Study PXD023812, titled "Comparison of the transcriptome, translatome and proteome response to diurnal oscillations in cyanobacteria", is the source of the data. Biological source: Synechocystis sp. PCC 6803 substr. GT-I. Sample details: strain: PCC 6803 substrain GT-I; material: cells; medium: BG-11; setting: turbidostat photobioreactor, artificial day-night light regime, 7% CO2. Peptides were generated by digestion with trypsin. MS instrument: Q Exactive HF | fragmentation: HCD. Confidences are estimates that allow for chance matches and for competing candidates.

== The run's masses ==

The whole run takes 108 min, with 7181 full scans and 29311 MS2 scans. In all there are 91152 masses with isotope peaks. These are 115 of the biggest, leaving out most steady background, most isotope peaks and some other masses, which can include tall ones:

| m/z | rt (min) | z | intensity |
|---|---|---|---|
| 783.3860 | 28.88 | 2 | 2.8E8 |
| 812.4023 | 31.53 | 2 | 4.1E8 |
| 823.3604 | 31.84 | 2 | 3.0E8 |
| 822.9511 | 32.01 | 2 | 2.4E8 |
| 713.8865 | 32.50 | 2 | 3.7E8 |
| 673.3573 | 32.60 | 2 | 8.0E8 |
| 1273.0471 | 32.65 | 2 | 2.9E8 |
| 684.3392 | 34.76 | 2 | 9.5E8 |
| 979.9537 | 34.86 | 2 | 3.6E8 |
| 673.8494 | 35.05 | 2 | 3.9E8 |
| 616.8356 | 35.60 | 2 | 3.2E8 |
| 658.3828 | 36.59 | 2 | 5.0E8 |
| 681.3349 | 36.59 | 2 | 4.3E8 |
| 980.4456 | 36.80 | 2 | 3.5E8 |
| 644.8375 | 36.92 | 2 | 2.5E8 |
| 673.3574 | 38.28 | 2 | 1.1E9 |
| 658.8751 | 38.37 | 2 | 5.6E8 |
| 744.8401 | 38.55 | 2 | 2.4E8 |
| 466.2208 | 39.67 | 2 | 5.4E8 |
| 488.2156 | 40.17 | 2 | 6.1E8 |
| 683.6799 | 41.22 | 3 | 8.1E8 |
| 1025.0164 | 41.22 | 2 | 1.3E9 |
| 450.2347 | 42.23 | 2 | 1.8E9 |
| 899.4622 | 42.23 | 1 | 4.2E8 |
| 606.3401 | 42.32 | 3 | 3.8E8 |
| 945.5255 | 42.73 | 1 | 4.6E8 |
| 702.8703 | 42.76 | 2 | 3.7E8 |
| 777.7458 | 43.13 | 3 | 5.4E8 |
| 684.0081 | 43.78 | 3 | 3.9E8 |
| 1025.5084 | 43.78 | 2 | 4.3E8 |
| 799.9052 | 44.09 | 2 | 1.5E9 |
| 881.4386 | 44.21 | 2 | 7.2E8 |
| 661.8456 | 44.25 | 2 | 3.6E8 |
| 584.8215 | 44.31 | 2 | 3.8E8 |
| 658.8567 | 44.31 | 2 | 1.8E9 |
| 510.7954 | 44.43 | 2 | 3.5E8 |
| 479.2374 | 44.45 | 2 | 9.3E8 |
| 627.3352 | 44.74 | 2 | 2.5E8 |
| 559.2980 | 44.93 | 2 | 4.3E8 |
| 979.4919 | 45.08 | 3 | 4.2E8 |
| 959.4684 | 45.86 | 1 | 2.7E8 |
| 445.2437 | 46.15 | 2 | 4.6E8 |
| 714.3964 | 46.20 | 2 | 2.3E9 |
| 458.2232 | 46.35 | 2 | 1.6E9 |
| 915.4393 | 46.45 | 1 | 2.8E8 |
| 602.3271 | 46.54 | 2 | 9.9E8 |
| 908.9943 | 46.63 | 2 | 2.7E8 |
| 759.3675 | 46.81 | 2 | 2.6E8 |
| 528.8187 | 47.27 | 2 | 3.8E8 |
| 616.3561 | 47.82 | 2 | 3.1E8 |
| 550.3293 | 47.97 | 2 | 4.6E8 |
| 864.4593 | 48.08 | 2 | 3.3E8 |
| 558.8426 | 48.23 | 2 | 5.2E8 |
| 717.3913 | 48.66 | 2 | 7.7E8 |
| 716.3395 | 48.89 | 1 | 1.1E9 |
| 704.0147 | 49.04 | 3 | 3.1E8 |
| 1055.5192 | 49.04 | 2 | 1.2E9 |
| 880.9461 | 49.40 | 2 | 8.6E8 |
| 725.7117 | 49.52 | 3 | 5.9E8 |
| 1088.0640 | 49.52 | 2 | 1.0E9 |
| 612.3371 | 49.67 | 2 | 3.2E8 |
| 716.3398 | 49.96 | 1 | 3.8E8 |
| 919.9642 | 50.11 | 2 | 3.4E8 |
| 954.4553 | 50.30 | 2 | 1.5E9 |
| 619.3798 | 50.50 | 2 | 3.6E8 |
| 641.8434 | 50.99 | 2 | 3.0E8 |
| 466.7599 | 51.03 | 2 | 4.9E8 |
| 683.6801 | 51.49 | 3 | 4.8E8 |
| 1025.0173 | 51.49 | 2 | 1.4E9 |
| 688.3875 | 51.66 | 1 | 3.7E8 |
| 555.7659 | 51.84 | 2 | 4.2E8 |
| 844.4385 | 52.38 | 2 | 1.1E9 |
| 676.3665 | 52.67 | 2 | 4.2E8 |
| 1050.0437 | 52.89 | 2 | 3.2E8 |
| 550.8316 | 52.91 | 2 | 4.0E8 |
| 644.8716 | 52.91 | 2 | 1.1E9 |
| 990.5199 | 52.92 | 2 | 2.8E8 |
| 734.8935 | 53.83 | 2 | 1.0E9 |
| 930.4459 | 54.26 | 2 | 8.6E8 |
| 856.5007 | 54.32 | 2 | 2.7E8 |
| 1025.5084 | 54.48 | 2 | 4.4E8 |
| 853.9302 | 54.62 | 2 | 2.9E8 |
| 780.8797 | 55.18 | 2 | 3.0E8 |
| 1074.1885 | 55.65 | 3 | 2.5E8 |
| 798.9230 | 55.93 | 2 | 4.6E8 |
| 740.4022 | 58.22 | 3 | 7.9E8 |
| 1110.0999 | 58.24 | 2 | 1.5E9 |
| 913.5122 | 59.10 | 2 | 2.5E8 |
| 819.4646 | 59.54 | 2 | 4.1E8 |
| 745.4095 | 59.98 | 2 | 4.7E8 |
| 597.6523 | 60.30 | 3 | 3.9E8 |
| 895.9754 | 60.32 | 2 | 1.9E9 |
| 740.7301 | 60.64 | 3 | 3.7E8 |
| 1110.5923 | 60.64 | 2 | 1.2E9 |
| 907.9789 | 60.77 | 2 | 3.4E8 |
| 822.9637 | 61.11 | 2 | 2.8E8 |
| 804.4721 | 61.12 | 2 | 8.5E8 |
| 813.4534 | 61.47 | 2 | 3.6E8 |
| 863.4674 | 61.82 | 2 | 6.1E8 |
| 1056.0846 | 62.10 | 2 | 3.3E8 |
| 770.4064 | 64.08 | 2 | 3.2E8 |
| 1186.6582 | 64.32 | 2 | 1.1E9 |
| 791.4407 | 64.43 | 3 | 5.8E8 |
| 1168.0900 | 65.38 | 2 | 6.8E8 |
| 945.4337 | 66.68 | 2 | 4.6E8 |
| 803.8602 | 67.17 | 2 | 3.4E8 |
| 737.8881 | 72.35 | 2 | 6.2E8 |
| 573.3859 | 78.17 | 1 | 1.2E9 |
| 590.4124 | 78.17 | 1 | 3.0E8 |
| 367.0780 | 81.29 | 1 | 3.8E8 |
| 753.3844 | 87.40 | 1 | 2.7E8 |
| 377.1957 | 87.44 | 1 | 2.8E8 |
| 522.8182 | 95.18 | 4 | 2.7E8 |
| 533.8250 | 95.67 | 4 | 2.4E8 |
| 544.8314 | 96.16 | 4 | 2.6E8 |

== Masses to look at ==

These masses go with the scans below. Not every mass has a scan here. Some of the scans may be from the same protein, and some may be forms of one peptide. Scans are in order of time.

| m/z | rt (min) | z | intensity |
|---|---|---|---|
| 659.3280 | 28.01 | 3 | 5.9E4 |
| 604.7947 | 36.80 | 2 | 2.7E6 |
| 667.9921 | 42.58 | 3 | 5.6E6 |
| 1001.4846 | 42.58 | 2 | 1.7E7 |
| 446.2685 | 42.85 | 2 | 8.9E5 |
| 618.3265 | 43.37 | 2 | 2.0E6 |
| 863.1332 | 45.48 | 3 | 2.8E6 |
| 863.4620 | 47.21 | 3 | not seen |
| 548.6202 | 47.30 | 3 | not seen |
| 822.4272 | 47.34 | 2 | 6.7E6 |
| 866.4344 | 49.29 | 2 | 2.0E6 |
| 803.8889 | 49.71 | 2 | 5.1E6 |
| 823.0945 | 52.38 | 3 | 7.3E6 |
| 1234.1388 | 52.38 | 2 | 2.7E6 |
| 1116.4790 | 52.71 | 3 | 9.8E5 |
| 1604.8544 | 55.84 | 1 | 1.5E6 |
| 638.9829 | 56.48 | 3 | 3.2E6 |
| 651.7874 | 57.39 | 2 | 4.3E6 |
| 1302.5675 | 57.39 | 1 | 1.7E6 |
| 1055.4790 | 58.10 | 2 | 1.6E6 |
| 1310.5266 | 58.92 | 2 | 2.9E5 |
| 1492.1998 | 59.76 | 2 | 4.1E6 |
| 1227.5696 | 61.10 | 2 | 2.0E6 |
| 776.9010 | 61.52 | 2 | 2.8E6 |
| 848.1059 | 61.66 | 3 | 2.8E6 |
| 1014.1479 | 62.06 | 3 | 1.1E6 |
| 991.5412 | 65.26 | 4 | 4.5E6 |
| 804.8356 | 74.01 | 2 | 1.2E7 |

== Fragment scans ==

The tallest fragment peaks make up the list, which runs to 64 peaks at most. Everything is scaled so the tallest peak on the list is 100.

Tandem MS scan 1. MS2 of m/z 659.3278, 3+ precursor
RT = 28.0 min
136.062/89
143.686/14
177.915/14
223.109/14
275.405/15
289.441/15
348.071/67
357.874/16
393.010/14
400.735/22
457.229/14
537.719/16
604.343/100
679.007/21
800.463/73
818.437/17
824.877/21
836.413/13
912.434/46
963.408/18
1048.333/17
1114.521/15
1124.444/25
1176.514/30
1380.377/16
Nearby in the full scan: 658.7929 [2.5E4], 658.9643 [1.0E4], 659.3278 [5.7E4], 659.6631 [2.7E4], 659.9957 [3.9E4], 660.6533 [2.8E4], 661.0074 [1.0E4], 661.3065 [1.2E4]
Best match: LM[Oxidation]C[Carbamidomethyl]ERAEGVNPVTGVATR (prob. 60%)
Assignments: 604.34: y6, 800.46: y8, 1176.51: b10, 400.74: y8++, 963.41: b8

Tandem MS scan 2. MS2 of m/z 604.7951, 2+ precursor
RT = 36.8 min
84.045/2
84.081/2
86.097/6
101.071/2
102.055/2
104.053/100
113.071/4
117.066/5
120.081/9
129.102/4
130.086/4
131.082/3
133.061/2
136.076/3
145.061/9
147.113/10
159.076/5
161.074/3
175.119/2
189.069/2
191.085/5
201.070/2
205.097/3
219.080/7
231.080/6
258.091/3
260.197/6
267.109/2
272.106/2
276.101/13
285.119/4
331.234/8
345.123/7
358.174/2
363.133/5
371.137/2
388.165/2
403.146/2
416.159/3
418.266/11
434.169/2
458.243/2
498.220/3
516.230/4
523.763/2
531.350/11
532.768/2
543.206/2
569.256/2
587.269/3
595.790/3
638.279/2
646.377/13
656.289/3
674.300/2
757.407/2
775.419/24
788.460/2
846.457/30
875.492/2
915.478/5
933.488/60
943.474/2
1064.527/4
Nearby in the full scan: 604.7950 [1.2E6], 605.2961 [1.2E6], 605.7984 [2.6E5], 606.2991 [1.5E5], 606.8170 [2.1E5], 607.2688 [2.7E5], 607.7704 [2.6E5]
Best match: SGMSAEDLSALK (prob. 99%)
Assignments: 104.05: M immonium, 933.49: y9, 846.46: y8, 775.42: y7, 646.38: y6, 276.10: b3, 418.27: y4, 531.35: y5, 147.11: y1, 145.06: b2, 331.23: y3, 219.08: int. MS, 345.12: b4-H2O, 260.20: y2, 86.10: L/I immonium, 191.09: int. MS-CO, 159.08: int. SA, 915.48: y9-H2O, 363.13: b4, 117.07: a2, 129.10: y1-H2O, 1064.53: y10, 130.09: y1-NH3, 258.09: b3-H2O, 161.07: int. GM-CO, 416.16: b5-H2O, 131.08: int. SA-CO, 595.79: parent-H2O++, 757.41: y7-H2O, 84.08: K-NH3 immonium, 84.05: E-H2O immonium, 403.15: int. SAED, 523.76: y10-H2O++, 201.07: int. MS-H2O, 434.17: b5, 189.07: int. GM, 102.06: E immonium, 532.77: y10++, 458.24: y9-H2O++

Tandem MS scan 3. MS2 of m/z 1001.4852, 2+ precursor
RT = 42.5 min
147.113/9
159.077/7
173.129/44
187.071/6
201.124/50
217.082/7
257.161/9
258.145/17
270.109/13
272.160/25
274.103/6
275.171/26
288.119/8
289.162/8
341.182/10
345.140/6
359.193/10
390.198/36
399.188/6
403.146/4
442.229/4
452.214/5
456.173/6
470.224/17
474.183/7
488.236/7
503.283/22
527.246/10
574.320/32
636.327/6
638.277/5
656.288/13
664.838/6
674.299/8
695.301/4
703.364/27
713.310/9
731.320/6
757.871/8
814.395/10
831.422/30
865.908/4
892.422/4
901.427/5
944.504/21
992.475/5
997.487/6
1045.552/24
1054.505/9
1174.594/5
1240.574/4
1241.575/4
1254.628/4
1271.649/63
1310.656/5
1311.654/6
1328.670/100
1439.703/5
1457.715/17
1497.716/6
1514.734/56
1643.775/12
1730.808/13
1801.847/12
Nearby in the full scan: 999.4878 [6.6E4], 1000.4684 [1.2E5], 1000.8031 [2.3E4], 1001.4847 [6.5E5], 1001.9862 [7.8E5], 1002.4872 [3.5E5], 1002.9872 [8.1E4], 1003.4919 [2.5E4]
Best match: TVASEGEGPETLQEALDQK (prob. 99%)
Assignments: 1328.67: y12, 1271.65: y11, 1514.73: y14, 201.12: b2, 173.13: a2, 390.20: y3, 574.32: y5, 831.42: y7, 703.36: y6, 275.17: y2, 272.16: b3, 1045.55: y9, 503.28: y4, 944.50: y8, 258.15: y2-NH3, 1457.72: y13, 470.22: b5-H2O, 270.11: int. ASE-H2O, 656.29: b7-H2O, 1730.81: y16, 1643.78: y15, 1801.85: y17, 341.18: b4-H2O, 359.19: b4, 527.25: b6-H2O, 814.40: y7-NH3, 147.11: y1, 713.31: b8-H2O, 257.16: y2-H2O, 674.30: b7, 288.12: int. ASE, 757.87: y14++, 217.08: int. SE, 159.08: int. AS, 488.24: b5, 274.10: int. SEG, 1311.65: y12-NH3, 664.84: y12++, 636.33: y11++, 187.07: int. EG, 345.14: int. ASEG, 731.32: b8, 1497.72: y14-NH3, 901.43: y17++, 1439.70: y13-H2O, 1310.66: y12-H2O, 992.48: parent-H2O++, 1174.59: y10, 1254.63: y11-NH3, 442.23: int. LQEA, 892.42: y17-H2O++, 865.91: y16++, 403.15: int. SEGE

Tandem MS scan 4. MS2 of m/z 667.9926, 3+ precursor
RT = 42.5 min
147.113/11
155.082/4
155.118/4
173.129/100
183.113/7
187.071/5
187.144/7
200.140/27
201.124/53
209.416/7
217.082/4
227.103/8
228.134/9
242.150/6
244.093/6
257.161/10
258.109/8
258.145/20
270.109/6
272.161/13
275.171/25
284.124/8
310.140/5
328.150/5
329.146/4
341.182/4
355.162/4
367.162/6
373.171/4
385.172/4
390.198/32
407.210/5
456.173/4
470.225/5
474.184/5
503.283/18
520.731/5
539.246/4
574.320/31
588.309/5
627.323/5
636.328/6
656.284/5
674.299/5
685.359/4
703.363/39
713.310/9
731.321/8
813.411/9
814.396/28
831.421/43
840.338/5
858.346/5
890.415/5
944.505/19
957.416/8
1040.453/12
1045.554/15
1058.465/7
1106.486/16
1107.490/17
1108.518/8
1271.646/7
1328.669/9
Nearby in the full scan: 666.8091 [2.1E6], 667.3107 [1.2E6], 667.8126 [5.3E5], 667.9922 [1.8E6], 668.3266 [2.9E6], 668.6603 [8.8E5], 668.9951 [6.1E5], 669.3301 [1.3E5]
Same neutral mass as scan 3, at another charge and at about the same time. Shared peaks include scan 3's y5, y6, y7, y8, y9, y11, y11++ and y12.
Best match: TVASEGEGPETLQEALDQK (prob. 99%)
Assignments: 173.13: a2, 201.12: b2, 831.42: y7, 703.36: y6, 390.20: y3, 574.32: y5, 814.40: y7-NH3, 275.17: y2, 258.15: y2-NH3, 944.51: y8, 503.28: y4, 1045.55: y9, 272.16: b3, 1040.45: b11-H2O, 147.11: y1, 257.16: y2-H2O, 1328.67: y12, 813.41: y7-H2O, 713.31: b8-H2O, 731.32: b8, 957.42: b10, 258.11: int. QE, 227.10: int. PE, 284.12: int. EGP, 1058.47: b11, 183.11: b2-H2O, 1271.65: y11, 636.33: y11++, 242.15: int. LQ, 244.09: int. DQ, 407.21: y7-H2O++, 470.23: b5-H2O, 674.30: b7, 310.14: int. PET-H2O, 656.28: b7-H2O, 187.07: int. EG, 627.32: y11-H2O++, 328.15: int. PET, 155.08: int. GP, 329.15: int. QEA, 385.17: int. GPET, 373.17: y3-NH3, 217.08: int. SE, 341.18: b4-H2O

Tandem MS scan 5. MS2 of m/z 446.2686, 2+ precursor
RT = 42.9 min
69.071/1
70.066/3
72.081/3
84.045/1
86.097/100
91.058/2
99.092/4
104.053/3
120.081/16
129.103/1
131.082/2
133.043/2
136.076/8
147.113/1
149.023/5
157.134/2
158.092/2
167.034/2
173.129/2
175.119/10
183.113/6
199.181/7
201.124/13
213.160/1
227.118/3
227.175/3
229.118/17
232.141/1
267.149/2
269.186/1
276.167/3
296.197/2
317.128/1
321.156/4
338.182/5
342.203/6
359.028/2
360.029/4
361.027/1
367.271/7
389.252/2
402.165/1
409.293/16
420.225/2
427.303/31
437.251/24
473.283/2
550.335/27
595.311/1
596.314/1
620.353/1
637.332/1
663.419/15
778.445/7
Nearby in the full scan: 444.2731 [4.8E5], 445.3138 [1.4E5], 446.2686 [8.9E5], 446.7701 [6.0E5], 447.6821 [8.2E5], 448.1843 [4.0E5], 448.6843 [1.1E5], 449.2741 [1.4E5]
Best match: LDIIVYR (prob. 99%)
Assignments: 86.10: L/I immonium, 550.34: y4, 437.25: y3, 229.12: b2, 663.42: y5, 201.12: a2, 175.12: y1, 136.08: Y immonium, 199.18: int. II-CO, 778.45: y6, 342.20: b3, 338.18: y2, 321.16: y2-NH3, 227.18: int. II, 72.08: V immonium, 420.23: y3-NH3, 158.09: y1-NH3, 213.16: int. IV

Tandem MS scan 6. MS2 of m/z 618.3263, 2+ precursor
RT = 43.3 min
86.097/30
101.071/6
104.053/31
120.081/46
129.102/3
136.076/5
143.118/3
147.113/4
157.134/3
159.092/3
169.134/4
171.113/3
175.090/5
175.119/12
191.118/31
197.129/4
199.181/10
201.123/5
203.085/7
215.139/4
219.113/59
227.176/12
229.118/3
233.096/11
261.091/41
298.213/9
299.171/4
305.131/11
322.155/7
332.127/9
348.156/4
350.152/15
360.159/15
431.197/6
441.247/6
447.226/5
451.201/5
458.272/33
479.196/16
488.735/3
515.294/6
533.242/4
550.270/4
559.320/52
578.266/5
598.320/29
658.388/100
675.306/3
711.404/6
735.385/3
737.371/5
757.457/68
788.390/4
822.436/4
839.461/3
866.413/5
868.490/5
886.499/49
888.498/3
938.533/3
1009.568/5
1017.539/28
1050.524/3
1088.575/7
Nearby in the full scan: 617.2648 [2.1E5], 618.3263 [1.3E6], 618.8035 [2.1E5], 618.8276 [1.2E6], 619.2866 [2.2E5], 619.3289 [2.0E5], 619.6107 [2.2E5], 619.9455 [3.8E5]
Best match: FAMEVVTPSVR (prob. 99%)
Assignments: 658.39: y6, 757.46: y7, 219.11: b2, 559.32: y5, 886.50: y8, 120.08: F immonium, 261.09: int. ME, 458.27: y4, 104.05: M immonium, 191.12: a2, 1017.54: y9, 479.20: b4, 360.16: int. MEV, 350.15: b3, 175.12: y1, 233.10: int. ME-CO, 332.13: int. AME, 203.09: int. AM, 322.16: a3, 1088.58: y10, 431.20: int. AMEV, 441.25: y4-NH3, 451.20: a4, 175.09: int. AM-CO, 868.49: y8-H2O, 201.12: int. VT, 578.27: b5, 550.27: a5, 229.12: int. EV

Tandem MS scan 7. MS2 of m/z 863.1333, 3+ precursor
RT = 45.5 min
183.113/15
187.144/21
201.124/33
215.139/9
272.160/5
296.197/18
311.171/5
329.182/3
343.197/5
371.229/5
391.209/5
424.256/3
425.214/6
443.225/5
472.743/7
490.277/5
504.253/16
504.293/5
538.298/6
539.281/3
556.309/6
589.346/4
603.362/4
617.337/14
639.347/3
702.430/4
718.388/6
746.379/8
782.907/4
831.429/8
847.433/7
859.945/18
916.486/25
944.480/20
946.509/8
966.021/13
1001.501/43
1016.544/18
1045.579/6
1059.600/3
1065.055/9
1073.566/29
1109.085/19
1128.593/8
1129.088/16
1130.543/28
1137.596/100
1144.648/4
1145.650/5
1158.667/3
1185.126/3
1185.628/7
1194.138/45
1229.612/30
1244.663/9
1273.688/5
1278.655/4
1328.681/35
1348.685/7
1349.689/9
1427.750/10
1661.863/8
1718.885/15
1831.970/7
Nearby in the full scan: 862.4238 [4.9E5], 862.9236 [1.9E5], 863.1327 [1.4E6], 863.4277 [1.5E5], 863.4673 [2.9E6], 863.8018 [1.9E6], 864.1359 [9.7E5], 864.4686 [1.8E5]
Best match: VTIGANTVIGPHVVVEGPTEIGTGNR (prob. 99%)
Assignments: 1137.60: y23++, 1194.14: y24++, 1001.50: y10, 1328.68: y13, 201.12: b2, 1229.61: y12, 1073.57: y21++, 1130.54: y11, 916.49: y18++, 187.14: int. TI-CO, 944.48: y9, 1109.09: y22++, 1016.54: y20++, 859.95: y17++, 296.20: b3-H2O, 504.25: y5, 1129.09: y23-NH3++, 1718.89: y17, 183.11: b2-H2O, 617.34: y6, 966.02: y19++, 1427.75: y14, 215.14: int. TI, 1065.06: y21-NH3++, 1244.66: y25++, 1661.86: y16, 1128.59: y23-H2O++, 831.43: y16++, 746.38: y7, 1831.97: y18, 1185.63: y24-NH3++, 847.43: y8, 472.74: y9++, 538.30: b6-H2O, 556.31: b6, 272.16: int. TIG, 391.21: int. GPHV, 371.23: b4, 343.20: int. TIGA, 782.91: y15++, 639.35: b7-H2O, 424.26: b5-H2O, 539.28: b6-NH3, 1185.13: y24-H2O++, 329.18: int. IGTG

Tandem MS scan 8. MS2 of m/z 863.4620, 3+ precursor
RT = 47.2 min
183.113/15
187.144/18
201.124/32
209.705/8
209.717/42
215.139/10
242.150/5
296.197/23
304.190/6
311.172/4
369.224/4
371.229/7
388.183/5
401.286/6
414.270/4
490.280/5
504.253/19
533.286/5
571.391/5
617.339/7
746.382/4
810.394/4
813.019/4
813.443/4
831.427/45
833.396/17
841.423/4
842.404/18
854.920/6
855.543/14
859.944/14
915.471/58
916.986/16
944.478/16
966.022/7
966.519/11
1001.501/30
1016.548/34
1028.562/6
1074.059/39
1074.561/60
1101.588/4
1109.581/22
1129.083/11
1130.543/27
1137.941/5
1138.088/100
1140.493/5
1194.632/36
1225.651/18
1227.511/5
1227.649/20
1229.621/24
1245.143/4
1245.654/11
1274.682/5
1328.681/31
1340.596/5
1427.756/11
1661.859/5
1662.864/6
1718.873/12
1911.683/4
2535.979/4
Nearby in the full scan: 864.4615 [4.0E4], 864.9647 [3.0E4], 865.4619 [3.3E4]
Against scan 7, the neutral mass is about 0.99 Da heavier. Recurring here: that scan's y13, y14, y16, y16++, y17, y17++, y19++ and y20++. Shifted by that mass, divided by the ion's charge: that scan's y21++ to 1074.06, y22++ to 1109.58, y23++ to 1138.09, y24++ to 1194.63, y25++ to 1245.14.
Best match: VTIGAN[Deamidated]TVIGPHVVVEGPTEIGTGNR (prob. 98%)
Assignments: 1138.09: y23++, 1074.56: y21++ isotope, 831.43: y16++, 1074.06: y21++, 1194.63: y24++, 1016.55: y20++, 201.12: b2, 1328.68: y13, 1001.50: y10, 1130.54: y11, 1229.62: y12, 296.20: b3-H2O, 1109.58: y22++, 504.25: y5, 187.14: int. TI-CO, 944.48: y9, 183.11: b2-H2O, 859.94: y17++, 1718.87: y17, 1245.65: y25++ isotope, 1129.08: y23-H2O++, 1427.76: y14, 966.52: y19++ isotope, 215.14: int. TI, 966.02: y19++, 617.34: y6, 371.23: b4, 1662.86: y16 isotope, 1661.86: y16, 242.15: int. IGA, 1245.14: y25++, 746.38: y7

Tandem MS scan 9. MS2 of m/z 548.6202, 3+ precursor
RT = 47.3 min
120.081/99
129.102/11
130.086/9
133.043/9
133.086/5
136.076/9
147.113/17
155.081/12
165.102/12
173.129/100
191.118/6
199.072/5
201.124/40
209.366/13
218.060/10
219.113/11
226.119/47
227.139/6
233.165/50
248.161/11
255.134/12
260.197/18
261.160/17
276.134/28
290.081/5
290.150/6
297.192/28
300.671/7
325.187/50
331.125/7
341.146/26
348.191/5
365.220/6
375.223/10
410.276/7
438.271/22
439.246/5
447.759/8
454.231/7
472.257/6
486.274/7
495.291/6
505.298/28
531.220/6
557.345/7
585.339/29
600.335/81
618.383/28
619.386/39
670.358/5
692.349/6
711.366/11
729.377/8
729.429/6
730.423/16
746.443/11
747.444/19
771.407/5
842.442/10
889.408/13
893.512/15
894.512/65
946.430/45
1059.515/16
Best match: IFPGAVIGC[Carbamidomethyl]EPQDLK (prob. 99%)
Assignments: 120.08: F immonium, 600.34: y5, 233.17: a2, 325.19: int. PGAV, 226.12: int. PGA, 946.43: y8, 585.34: b6, 341.15: int. PQD, 438.27: int. PGAVI, 260.20: y2, 261.16: b2, 147.11: y1, 1059.52: y9, 889.41: y7, 129.10: y1-H2O, 711.37: y6-H2O, 375.22: y3, 130.09: y1-NH3, 133.04: C(cam) immonium, 729.38: y6, 486.27: b5, 557.35: a6, 454.23: int. PQDL, 300.67: y5++, 495.29: int. PGAVIG, 692.35: y13++

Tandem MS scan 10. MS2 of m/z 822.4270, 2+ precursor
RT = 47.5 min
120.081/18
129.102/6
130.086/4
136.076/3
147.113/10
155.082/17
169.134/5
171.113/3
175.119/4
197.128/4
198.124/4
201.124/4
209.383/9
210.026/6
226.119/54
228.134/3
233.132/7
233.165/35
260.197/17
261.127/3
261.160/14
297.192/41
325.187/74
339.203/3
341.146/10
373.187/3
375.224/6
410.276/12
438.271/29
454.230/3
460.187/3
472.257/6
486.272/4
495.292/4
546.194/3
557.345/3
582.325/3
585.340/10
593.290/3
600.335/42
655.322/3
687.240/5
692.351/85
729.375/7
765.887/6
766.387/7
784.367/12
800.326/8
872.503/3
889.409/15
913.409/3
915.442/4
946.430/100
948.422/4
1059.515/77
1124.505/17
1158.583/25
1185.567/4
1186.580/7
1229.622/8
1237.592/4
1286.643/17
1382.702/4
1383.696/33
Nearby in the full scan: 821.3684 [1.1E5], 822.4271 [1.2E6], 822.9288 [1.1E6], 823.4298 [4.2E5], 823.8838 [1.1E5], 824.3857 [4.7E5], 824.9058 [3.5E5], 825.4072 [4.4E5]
Same neutral mass as scan 9, in a different charge state and at about the same time. Recurring here: that scan's y2, y3, y5, y6, y7, y8, y9 and y13++.
Best match: IFPGAVIGC[Carbamidomethyl]EPQDLK (prob. 99%)
Assignments: 946.43: y8, 692.35: y13++, 1059.52: y9, 325.19: int. PGAV, 226.12: int. PQ, 600.34: y5, 233.17: a2, 1383.70: y13, 438.27: int. PGAVI, 1158.58: y10, 120.08: F immonium, 155.08: int. PG, 1286.64: y12, 260.20: y2, 889.41: y7, 261.16: b2, 147.11: y1, 585.34: b6, 341.15: int. PQD, 1229.62: y11, 729.38: y6, 766.39: y14++ isotope, 375.22: y3, 765.89: y14++, 129.10: y1-H2O, 486.27: b5, 130.09: y1-NH3, 198.12: int. PQ-CO, 495.29: int. PGAVIG, 228.13: int. GAV, 454.23: int. PQDL, 373.19: int. FPGA, 557.35: a6, 582.33: y5-H2O, 171.11: int. AV, 460.19: int. IGC[Carbamidomethyl]E

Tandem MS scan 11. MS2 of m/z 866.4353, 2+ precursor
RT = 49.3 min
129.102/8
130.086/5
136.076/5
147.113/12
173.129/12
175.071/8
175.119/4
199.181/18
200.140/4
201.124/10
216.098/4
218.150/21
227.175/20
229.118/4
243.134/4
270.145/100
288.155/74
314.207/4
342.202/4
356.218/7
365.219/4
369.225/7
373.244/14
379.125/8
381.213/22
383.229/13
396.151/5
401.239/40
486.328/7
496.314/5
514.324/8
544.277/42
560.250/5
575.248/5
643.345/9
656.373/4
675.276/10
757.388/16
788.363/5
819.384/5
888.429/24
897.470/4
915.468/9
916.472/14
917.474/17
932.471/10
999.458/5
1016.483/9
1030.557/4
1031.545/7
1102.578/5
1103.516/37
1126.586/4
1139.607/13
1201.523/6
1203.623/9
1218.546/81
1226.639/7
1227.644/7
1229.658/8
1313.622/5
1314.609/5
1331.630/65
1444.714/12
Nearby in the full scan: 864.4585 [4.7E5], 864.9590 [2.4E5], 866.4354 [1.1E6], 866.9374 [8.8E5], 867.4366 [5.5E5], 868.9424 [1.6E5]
Best match: SSLLLDSQMNVYYAK (prob. 99%)
Assignments: 270.15: b3-H2O, 1218.55: y10, 288.16: b3, 1331.63: y11, 544.28: y4, 401.24: b4, 1103.52: y9, 888.43: y7, 381.21: y3, 218.15: y2, 227.18: int. LL, 199.18: int. LL-CO, 757.39: y6, 373.24: a4, 383.23: b4-H2O, 1444.71: y12, 147.11: y1, 201.12: y2-NH3, 1016.48: y8, 643.35: y5, 175.07: b2, 129.10: y1-H2O, 514.32: b5, 486.33: a5, 1201.52: y10-NH3, 130.09: y1-NH3, 999.46: y8-NH3, 136.08: Y immonium, 1313.62: y11-H2O, 496.31: b5-H2O, 1314.61: y11-NH3, 342.20: int. LLD, 314.21: int. SLL, 229.12: int. LD, 200.14: y2-H2O, 216.10: int. SQ

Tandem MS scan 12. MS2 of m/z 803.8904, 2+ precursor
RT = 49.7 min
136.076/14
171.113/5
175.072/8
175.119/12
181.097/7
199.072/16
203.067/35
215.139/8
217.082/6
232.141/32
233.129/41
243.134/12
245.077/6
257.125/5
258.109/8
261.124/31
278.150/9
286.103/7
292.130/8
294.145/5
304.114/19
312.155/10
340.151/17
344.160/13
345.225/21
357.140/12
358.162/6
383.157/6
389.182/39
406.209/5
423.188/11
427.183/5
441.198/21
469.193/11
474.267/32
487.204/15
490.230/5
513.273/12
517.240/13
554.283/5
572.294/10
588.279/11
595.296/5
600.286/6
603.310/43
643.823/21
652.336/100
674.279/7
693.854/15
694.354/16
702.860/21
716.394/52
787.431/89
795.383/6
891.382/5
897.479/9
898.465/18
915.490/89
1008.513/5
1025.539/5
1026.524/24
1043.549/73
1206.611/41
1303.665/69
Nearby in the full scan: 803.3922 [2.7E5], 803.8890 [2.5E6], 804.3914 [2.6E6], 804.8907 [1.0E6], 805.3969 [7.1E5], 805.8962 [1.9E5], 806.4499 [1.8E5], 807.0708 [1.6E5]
Best match: SDTPYQQALEELGR (prob. 99%)
Assignments: 652.34: y11++, 915.49: y8, 787.43: y7, 1043.55: y9, 1303.67: y11, 716.39: y6, 603.31: y5, 233.13: int. PY-CO, 1206.61: y10, 389.18: int. PYQ, 203.07: b2, 232.14: y2, 474.27: y4, 261.12: int. PY, 1026.52: y9-NH3, 702.86: y12++, 345.23: y3, 643.82: y11-NH3++, 304.11: b3, 898.47: y8-NH3, 199.07: int. DT-H2O, 694.35: y12-H2O++ isotope, 693.85: y12-H2O++, 136.08: Y immonium, 517.24: int. PYQQ, 243.13: int. LE, 175.12: y1, 513.27: y9-H2O++, 588.28: int. PYQQA, 897.48: y8-H2O, 292.13: int. YQ, 215.14: int. LE-CO, 175.07: a2, 286.10: b3-H2O, 674.28: b6-H2O, 217.08: int. DT, 383.16: b4-H2O, 795.38: parent-NH3++, 490.23: int. TPYQ, 1025.54: y9-H2O, 891.38: b8, 595.30: y10-NH3++, 257.13: int. QQ, 171.11: int. LG

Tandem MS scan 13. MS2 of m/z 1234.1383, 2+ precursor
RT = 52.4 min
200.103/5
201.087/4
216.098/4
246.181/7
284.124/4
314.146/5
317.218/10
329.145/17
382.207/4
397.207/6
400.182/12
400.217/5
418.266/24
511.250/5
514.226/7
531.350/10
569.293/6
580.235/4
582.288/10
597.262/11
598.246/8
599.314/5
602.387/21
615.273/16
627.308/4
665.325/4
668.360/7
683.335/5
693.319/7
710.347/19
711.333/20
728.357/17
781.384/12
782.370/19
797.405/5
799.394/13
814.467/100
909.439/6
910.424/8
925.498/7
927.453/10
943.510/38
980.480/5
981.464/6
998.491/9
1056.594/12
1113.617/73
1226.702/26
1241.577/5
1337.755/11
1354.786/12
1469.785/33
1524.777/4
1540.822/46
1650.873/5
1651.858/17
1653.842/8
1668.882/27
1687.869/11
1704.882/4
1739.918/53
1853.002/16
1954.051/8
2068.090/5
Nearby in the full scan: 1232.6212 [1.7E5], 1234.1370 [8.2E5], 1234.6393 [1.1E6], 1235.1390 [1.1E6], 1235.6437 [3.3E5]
Best match: AEQANTLAQADQLGLEPDALTAVK (prob. 99%)
Assignments: 814.47: y8, 1113.62: y11, 1739.92: y17, 1540.82: y15, 943.51: y9, 1469.79: y14, 1668.88: y16, 1226.70: y12, 418.27: y4, 602.39: y6, 711.33: b7-NH3, 782.37: b8-NH3, 710.35: b7-H2O, 1651.86: y16-NH3, 329.15: b3, 728.36: b7, 1853.00: y18, 615.27: b6, 799.39: b8, 400.18: b4, 1056.59: y10, 781.38: b8-H2O, 597.26: b6-H2O, 317.22: y3, 531.35: y5, 927.45: b9, 998.49: b10, 910.42: b9-NH3, 1954.05: y19, 598.25: b6-NH3, 514.23: b5, 246.18: y2, 925.50: y9-H2O, 569.29: int. PDALTA, 981.46: b10-NH3, 909.44: b9-H2O, 397.21: int. GLEP, 1650.87: y16-H2O, 2068.09: y20, 400.22: int. ANTL, 200.10: int. QA, 314.15: int. QAN, 1241.58: b12, 980.48: b10-H2O, 201.09: b2, 284.12: int. PDA, 1524.78: b15, 216.10: int. NT

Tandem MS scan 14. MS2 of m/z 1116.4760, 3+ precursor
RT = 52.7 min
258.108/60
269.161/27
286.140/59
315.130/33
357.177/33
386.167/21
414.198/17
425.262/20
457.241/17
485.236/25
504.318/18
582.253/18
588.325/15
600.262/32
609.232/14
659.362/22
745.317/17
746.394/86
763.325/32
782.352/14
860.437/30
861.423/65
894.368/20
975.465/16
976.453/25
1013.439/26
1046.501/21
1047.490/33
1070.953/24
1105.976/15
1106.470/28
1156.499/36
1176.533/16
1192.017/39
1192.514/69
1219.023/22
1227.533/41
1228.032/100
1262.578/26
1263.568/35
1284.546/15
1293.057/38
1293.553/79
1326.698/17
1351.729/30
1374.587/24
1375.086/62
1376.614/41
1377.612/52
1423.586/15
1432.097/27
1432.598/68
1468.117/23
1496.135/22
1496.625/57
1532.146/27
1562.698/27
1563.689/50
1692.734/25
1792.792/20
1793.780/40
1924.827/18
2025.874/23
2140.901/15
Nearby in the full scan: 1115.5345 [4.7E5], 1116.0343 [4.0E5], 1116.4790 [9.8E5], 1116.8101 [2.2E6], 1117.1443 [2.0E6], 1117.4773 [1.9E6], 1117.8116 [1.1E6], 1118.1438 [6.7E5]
Best match: VGEAGADYMAATADTMTEWNSEADNSAYRHL (prob. 99%)
Assignments: 1228.03: y22++ isotope, 746.39: y6, 1293.55: y23++ isotope, 1192.51: y21++ isotope, 1432.60: y25++ isotope, 1375.09: y24++ isotope, 258.11: int. GEA, 286.14: b3, 1496.63: y27++ isotope, 1377.61: y12 isotope, 1563.69: y13 isotope, 1227.53: y22++, 1376.61: y12, 1192.02: y21++, 1293.06: y23++, 1156.50: y20++, 357.18: b4, 315.13: int. GEAG, 600.26: b7, 763.33: b8, 860.44: y7, 1106.47: y19++ isotope, 1562.70: y13, 269.16: y2, 1432.10: y25++, 1262.58: y11, 485.24: b6, 1374.59: y24++, 1496.14: y27++, 1219.02: y22-NH3++, 659.36: y5, 1046.50: y9, 1792.79: y15, 425.26: y3, 894.37: b9, 582.25: b7-H2O, 745.32: b8-H2O, 414.20: b5, 457.24: a6, 975.47: y8, 588.33: y4, 1423.59: y25-NH3++, 1284.55: y23-NH3++, 1105.98: y19++

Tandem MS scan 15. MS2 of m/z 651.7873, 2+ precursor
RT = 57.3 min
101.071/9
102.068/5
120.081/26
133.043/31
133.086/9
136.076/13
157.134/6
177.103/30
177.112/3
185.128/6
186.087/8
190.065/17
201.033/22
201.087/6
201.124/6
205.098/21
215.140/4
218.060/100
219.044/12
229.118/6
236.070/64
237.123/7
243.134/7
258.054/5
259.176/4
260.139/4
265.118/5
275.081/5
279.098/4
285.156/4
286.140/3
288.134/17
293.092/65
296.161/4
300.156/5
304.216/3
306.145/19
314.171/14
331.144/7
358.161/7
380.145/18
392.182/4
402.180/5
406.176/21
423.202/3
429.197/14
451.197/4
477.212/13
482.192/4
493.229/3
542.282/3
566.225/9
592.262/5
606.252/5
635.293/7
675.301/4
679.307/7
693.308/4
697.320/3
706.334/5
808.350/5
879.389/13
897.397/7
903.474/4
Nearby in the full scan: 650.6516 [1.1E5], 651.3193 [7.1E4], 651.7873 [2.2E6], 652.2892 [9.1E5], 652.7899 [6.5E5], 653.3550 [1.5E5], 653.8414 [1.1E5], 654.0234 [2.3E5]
Best match: GFTYDLEAIGC[Carbamidomethyl]G (prob. 99%)
Assignments: 218.06: y2-H2O, 293.09: y3, 236.07: y2, 133.04: C(cam) immonium, 177.10: a2, 120.08: F immonium, 205.10: b2, 406.18: y4, 306.15: b3, 380.15: int. TYD, 288.13: b3-H2O, 314.17: int. LEA, 429.20: int. DLEA, 136.08: Y immonium, 879.39: b8-H2O, 477.21: y5, 566.23: b5-H2O, 237.12: int. TY-CO, 331.14: int. IGC[Carbamidomethyl], 243.13: int. LE, 679.31: b6-H2O, 358.16: int. DLE, 897.40: b8, 201.09: int. EA, 229.12: int. DL, 157.13: int. AI-CO, 201.12: int. DL-CO, 185.13: int. AI, 808.35: b7-H2O, 275.08: y3-H2O, 402.18: int. AIGC[Carbamidomethyl], 265.12: int. TY, 606.25: y6, 451.20: b4-H2O, 392.18: int. YDL, 215.14: int. LE-CO, 279.10: int. YD, 296.16: int. LEA-H2O, 697.32: b6, 493.23: int. TYDL

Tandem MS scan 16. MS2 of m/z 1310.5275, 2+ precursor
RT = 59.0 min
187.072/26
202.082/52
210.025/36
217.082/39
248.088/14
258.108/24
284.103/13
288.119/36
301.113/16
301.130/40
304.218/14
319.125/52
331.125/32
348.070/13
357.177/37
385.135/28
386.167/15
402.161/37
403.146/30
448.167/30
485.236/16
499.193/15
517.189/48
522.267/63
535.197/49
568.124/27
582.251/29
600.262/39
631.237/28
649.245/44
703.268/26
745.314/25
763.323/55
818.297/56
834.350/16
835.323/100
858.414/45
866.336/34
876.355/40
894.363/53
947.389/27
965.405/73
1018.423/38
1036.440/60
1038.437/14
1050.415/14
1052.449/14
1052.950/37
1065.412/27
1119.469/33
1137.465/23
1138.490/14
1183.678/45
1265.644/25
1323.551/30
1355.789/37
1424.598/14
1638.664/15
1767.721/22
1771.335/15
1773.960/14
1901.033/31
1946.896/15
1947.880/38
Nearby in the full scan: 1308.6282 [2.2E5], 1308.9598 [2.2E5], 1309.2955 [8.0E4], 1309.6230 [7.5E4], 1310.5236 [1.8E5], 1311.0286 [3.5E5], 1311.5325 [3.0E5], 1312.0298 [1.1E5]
Compared with scan 14, this peptide measures about 727.37 Da lighter. Shared peaks include scan 14's b4, b6, b7, b8 and b9. Shifted by that mass: scan 14's y12 to 649.25 (y6 here), y13 to 835.32 (y7 here), y15 to 1065.41 (y9 here).
Best match: VGEAGADYMAATADTMTEWNSEADN (prob. 99%)
Assignments: 835.32: y7, 965.41: b10, 1036.44: b11, 818.30: y7-NH3, 763.32: b8, 894.36: b9, 319.13: y3, 202.08: int. NS, 535.20: y5, 517.19: y5-H2O, 649.25: y6, 876.36: b9-H2O, 301.13: int. WN, 600.26: b7, 217.08: int. DT, 1018.42: b11-H2O, 402.16: int. NSEA, 357.18: b4, 288.12: int. TAD, 1119.47: b12-H2O, 331.13: int. NSE, 1323.55: b14, 403.15: int. SEAD, 448.17: y4, 582.25: b7-H2O, 631.24: y6-H2O, 947.39: b10-H2O, 1065.41: y9, 187.07: int. GE, 745.31: b8-H2O, 258.11: int. GEA, 1767.72: b18-H2O, 485.24: b6, 301.11: y3-H2O, 1638.66: b17-H2O, 248.09: y2, 1424.60: b15

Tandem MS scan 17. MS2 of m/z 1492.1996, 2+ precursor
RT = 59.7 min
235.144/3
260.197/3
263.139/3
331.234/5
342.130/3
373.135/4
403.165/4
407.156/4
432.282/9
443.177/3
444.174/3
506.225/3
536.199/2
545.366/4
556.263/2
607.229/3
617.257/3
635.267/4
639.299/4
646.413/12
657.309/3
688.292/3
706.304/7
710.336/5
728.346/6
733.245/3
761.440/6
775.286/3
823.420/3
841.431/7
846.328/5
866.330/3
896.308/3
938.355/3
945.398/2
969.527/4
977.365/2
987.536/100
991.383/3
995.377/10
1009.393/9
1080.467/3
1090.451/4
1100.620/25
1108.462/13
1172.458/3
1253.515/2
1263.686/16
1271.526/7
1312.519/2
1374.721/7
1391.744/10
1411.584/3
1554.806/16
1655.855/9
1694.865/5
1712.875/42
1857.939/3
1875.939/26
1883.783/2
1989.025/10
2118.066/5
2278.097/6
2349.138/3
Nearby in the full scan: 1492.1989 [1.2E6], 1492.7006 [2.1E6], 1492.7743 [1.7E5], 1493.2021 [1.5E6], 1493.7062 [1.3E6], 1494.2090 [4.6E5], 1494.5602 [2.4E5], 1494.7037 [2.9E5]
Best match: no confident match

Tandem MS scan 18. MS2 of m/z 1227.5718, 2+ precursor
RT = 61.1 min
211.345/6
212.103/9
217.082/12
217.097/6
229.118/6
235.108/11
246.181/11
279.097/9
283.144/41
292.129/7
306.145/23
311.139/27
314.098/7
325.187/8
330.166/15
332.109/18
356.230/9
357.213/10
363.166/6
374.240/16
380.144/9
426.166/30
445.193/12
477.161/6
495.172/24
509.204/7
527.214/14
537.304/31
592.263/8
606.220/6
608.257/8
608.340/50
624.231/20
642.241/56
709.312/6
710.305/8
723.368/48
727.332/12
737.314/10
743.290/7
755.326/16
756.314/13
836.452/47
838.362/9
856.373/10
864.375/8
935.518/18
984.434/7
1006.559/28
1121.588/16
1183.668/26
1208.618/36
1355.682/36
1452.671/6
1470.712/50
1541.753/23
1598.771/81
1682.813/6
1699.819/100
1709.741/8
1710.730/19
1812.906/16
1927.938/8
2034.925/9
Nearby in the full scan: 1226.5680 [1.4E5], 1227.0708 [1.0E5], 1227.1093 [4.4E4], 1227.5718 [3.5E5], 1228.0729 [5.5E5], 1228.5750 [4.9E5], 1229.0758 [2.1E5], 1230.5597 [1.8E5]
Best match: FYDTDITGADFSDAVIDAYQVK (prob. 99%)
Assignments: 1699.82: y16, 1598.77: y15, 642.24: b5, 608.34: y5, 1470.71: y13, 723.37: y6, 836.45: y7, 283.14: a2, 1208.62: y11, 1355.68: y12, 537.30: y4, 426.17: b3, 1006.56: y9, 311.14: b2, 495.17: int. YDTD, 1541.75: y14, 624.23: b5-H2O, 935.52: y8, 332.11: int. DTD, 755.33: b6, 1812.91: y17, 1121.59: y10, 374.24: y3, 330.17: int. TDI, 527.21: b4, 445.19: int. DTDI, 217.08: int. DT, 727.33: a6, 246.18: y2, 235.11: int. FS, 357.21: y3-NH3, 737.31: b6-H2O, 856.37: b7, 279.10: int. YD, 380.14: int. YDT, 838.36: b7-H2O, 356.23: y3-H2O, 1927.94: y18, 314.10: int. DTD-H2O, 292.13: int. YQ, 509.20: b4-H2O, 984.43: b9, 363.17: int. AYQ, 229.12: int. DI, 217.10: int. FS-H2O

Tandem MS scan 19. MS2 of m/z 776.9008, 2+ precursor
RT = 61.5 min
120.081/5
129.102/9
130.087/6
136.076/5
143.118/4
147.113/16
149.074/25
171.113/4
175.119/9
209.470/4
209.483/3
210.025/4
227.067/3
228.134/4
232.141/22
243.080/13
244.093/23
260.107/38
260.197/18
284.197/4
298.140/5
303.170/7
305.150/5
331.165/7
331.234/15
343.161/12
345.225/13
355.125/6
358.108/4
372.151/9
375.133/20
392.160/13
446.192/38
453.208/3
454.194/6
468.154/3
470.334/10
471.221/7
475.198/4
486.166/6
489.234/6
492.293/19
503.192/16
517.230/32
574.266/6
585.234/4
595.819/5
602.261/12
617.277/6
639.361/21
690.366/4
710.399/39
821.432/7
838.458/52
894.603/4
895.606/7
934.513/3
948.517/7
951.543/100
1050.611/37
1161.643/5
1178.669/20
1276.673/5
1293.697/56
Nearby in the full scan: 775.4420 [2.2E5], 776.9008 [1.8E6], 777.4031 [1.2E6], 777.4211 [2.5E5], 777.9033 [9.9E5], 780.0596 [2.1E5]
Best match: no confident match

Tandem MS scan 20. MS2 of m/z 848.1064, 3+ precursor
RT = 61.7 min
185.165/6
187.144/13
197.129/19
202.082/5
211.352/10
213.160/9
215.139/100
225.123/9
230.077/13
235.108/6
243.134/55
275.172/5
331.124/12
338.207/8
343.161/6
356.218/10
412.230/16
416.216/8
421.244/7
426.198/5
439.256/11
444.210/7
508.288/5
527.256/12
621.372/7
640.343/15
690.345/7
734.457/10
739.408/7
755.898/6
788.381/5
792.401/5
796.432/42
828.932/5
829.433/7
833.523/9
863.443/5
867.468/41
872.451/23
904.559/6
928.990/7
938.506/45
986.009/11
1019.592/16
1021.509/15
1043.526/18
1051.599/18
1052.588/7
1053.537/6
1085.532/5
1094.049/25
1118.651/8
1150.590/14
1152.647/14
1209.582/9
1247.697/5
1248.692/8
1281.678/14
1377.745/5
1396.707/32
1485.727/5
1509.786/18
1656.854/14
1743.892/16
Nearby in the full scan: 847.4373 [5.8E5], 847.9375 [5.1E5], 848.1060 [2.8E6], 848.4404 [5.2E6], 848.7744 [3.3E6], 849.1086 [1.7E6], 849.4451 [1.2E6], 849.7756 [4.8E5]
Best match: EILTN[Deamidated]NISFIDETLAAGVIDHQK (prob. 90%); alternatively EILTNN[Deamidated]ISFIDETLAAGVIDHQK (prob. 10%)
Too few site-determining ions to place the modification firmly.
Assignments (first sequence): 215.14: a2, 243.13: b2, 938.51: y9, 796.43: y7, 867.47: y8, 1396.71: y13, 1094.05: y20++, 872.45: y16++, 1043.53: y19++, 1509.79: y14, 1051.60: y10, 412.23: y3, 1743.89: y16, 640.34: y5, 1152.65: y11, 1656.85: y15, 1150.59: y21++, 1281.68: y12, 230.08: int. N[Deamidated]N, 527.26: y4, 331.12: int. TN[Deamidated]N, 439.26: b4-H2O, 986.01: y18++, 356.22: b3, 225.12: b2-H2O, 213.16: int. VI, 338.21: b3-H2O, 739.41: y6, 928.99: y17++, 829.43: y15++ isotope, 690.35: y13-NH3++, 444.21: int. LTN[Deamidated]N, 185.17: int. VI-CO, 343.16: int. N[Deamidated]NI, 235.11: int. SF, 828.93: y15++, 1085.53: y20-NH3++, 202.08: int. N[Deamidated]N-CO, 863.44: y16-H2O++, 275.17: y2

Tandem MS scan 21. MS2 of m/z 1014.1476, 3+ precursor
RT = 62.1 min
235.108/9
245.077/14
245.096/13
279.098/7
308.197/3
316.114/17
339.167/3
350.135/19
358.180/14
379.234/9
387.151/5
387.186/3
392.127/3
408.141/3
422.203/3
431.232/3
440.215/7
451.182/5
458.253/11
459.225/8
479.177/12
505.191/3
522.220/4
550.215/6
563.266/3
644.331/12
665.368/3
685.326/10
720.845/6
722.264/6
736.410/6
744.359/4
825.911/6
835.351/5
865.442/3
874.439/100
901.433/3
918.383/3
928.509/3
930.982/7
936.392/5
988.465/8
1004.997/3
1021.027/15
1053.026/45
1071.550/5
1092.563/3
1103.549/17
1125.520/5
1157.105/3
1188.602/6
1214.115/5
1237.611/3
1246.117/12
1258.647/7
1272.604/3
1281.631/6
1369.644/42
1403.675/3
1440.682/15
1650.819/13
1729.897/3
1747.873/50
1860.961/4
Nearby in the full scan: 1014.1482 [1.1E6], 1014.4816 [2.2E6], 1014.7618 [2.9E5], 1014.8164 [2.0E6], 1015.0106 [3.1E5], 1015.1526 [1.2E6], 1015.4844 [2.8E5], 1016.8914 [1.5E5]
Best match: AYDEAN[Deamidated]GITPM[Oxidation]LPPLAPFHSQEWPWR (prob. 99%)
Assignments: 874.44: y14++, 1747.87: y14, 1053.03: y17++, 1369.64: y10, 350.14: b3, 316.11: int. DEA, 1103.55: y18++, 1021.03: y17-CH4SO++, 1440.68: y11, 358.18: int. PM[Oxidation]L, 245.08: int. DE, 245.10: int. PM[Oxidation], 1650.82: y13, 479.18: b4, 644.33: y4, 1246.12: y21++, 458.25: y3, 685.33: y10++, 379.23: int. PPLA, 235.11: b2, 988.47: y7, 459.23: int. ITPM[Oxidation], 930.98: y15++, 279.10: int. YD, 550.22: b5, 720.85: y11++, 722.26: b7, 1188.60: y20++, 825.91: y13++, 1281.63: y22++, 835.35: b8, 451.18: a4, 936.39: b9, 1214.12: y21-CH4SO++, 1125.52: y8, 1071.55: y18-CH4SO++, 1860.96: y15, 522.22: a5, 408.14: int. YDE, 1237.61: y21-NH3++, 387.19: y5++, 563.27: y8++, 918.38: b9-H2O, 865.44: y14-H2O++, 901.43: y6, 308.20: int. LPP, 665.37: int. PM[Oxidation]LPPL, 1403.68: y24++

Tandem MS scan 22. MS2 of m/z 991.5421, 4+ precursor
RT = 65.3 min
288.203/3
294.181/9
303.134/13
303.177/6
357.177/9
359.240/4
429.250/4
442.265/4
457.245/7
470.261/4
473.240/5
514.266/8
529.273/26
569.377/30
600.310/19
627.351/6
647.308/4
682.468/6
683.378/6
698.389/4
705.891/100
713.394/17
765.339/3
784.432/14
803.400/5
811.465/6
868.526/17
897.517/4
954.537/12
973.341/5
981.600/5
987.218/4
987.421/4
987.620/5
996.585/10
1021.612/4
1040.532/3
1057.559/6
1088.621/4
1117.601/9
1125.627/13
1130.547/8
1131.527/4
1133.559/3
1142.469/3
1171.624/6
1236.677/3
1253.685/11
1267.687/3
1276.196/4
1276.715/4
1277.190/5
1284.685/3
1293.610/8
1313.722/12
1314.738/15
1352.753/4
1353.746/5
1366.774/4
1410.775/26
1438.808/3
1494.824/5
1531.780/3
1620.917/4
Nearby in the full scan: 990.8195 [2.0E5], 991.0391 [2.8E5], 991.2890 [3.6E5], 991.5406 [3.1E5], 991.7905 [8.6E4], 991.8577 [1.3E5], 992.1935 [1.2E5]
Best match: LENINTGTTLSTADVKPLPFVEPLPPVYGLAIAPEQR via the M+2 peak (prob. 90%)
Assignments: 705.89: y13++, 529.27: y4, 1410.78: y13, 600.31: y5, 713.39: y6, 1314.74: y24-NH3++, 784.43: y7, 954.54: y9, 1313.72: y12, 294.18: int. PPV, 1117.60: y10, 357.18: b3, 514.27: int. PPVYG, 457.25: int. PPVY, 1057.56: b10, 303.18: y2, 627.35: int. PPVYGL, 683.38: int. PLPFVE, 473.24: int. PFVE, 442.27: a4, 897.52: y8, 1276.20: b24++, 1620.92: y15, 470.26: b4, 1040.53: b10-NH3

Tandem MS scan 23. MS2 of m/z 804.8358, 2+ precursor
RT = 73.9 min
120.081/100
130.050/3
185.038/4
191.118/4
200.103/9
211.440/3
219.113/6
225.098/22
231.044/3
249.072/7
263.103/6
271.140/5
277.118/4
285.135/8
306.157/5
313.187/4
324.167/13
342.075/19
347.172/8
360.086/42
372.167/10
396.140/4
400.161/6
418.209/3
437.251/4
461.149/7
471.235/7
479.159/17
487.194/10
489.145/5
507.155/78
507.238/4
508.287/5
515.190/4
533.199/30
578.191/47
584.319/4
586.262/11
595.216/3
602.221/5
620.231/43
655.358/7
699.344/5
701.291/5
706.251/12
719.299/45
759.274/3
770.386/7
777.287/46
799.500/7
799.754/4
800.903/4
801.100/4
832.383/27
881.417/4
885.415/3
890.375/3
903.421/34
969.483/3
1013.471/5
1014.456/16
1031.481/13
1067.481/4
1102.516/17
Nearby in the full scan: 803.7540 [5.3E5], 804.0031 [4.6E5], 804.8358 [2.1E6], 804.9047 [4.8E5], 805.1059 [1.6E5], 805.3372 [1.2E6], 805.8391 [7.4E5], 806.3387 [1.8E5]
Best match: C[Pyro-carbamidomethyl]SEFAQAIVSHFDD (prob. 75%)
Assignments: 120.08: F immonium, 507.16: b4, 578.19: b5, 777.29: b7, 719.30: y6, 620.23: y5, 360.09: b3, 903.42: y8, 533.20: y4, 832.38: y7, 225.10: int. SH, 342.08: b3-H2O, 479.16: a4, 1102.52: y10, 1014.46: y9-NH3, 324.17: int. VSH, 1031.48: y9, 706.25: b6, 487.19: int. SHFD, 372.17: int. SHF, 200.10: int. AQ, 347.17: int. FAQ, 285.14: int. HF, 471.24: int. VSHF, 249.07: y2, 263.10: int. FD, 400.16: int. HFD, 219.11: int. FA, 306.16: int. VSH-H2O, 1013.47: y9-H2O, 271.14: int. AQA, 489.15: b4-H2O, 701.29: y6-H2O, 602.22: y5-H2O, 437.25: int. IVSH, 396.14: y3, 191.12: int. FA-CO, 507.24: y9-H2O++, 277.12: int. EF, 515.19: y4-H2O, 313.19: int. QAI, 759.27: b7-H2O, 890.38: b8, 418.21: int. FAQA, 231.04: b2, 885.42: y8-H2O

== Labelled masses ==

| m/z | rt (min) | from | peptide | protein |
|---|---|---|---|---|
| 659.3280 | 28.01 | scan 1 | LM[Oxidation]C[Carbamidomethyl]ERAEGVNPVTGVATR (uncertain) | Sll0301 protein (Q55531), if the peptide is right |
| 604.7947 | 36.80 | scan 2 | SGMSAEDLSALK | lpxA |
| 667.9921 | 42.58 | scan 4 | TVASEGEGPETLQEALDQK | Slr0708 protein (Q55972) |
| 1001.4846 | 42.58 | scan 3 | TVASEGEGPETLQEALDQK | Slr0708 protein (Q55972) |
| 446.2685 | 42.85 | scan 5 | LDIIVYR | icd |
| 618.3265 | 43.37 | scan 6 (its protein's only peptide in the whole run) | FAMEVVTPSVR | Slr0634 protein (Q55711) (rests on one peptide) |
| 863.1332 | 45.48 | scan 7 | VTIGANTVIGPHVVVEGPTEIGTGNR | lpxA |
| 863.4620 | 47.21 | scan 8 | VTIGAN[Deamidated]TVIGPHVVVEGPTEIGTGNR | lpxA |
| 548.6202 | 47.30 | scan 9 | IFPGAVIGC[Carbamidomethyl]EPQDLK | lpxA |
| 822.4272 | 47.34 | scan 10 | IFPGAVIGC[Carbamidomethyl]EPQDLK | lpxA |
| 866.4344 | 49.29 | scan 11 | SSLLLDSQMNVYYAK | Slr0708 protein (Q55972) |
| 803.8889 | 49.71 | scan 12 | SDTPYQQALEELGR | lpxA |
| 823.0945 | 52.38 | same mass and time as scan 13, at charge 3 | AEQANTLAQADQLGLEPDALTAVK | Slr0708 protein (Q55972) |
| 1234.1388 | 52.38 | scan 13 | AEQANTLAQADQLGLEPDALTAVK | Slr0708 protein (Q55972) |
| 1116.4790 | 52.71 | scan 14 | VGEAGADYMAATADTMTEWNSEADNSAYRHL | Ssl2245 protein (P73489) |
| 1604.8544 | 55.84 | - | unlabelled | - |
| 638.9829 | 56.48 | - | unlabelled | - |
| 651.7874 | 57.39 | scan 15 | GFTYDLEAIGC[Carbamidomethyl]G | Sll0172 protein (Q55558) |
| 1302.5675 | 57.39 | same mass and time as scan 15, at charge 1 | GFTYDLEAIGC[Carbamidomethyl]G | Sll0172 protein (Q55558) |
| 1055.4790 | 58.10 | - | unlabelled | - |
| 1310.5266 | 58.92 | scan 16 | VGEAGADYMAATADTMTEWNSEADN | Ssl2245 protein (P73489) |
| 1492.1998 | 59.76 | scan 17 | unlabelled | - |
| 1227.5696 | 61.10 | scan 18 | FYDTDITGADFSDAVIDAYQVK | Sll0301 protein (Q55531) |
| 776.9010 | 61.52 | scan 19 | unlabelled | - |
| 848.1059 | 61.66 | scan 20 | EILTN[Deamidated]NISFIDETLAAGVIDHQK (site uncertain) | Slr0708 protein (Q55972) |
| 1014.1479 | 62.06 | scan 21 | AYDEAN[Deamidated]GITPM[Oxidation]LPPLAPFHSQEWPWR | Slr0708 protein (Q55972) |
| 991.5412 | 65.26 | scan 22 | LENINTGTTLSTADVKPLPFVEPLPPVYGLAIAPEQR via the M+2 peak | sll0830 |
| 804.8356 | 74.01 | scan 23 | C[Pyro-carbamidomethyl]SEFAQAIVSHFDD (uncertain) | icd, if the peptide is right |

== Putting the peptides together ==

- Scans 2, 7, 8, 9, 10 and 12: 4 peptides of Acyl-[acyl-carrier-protein]--UDP-N-acetylglucosamine O-acyltransferase (lpxA, Q55746). These scans cover residues 44-84, 212-223 and 232-245 of its 276 residues.
- Scans 3, 4, 11, 13, 20 and 21: 5 peptides of Slr0708 protein (slr0708, Q55972). These scans cover residues 50-64, 154-200 and 358-402 of its 402 residues.
- Scans 14 and 16: 2 peptides of Ssl2245 protein (ssl2245, P73489). These scans cover residues 58-88 of its 88 residues.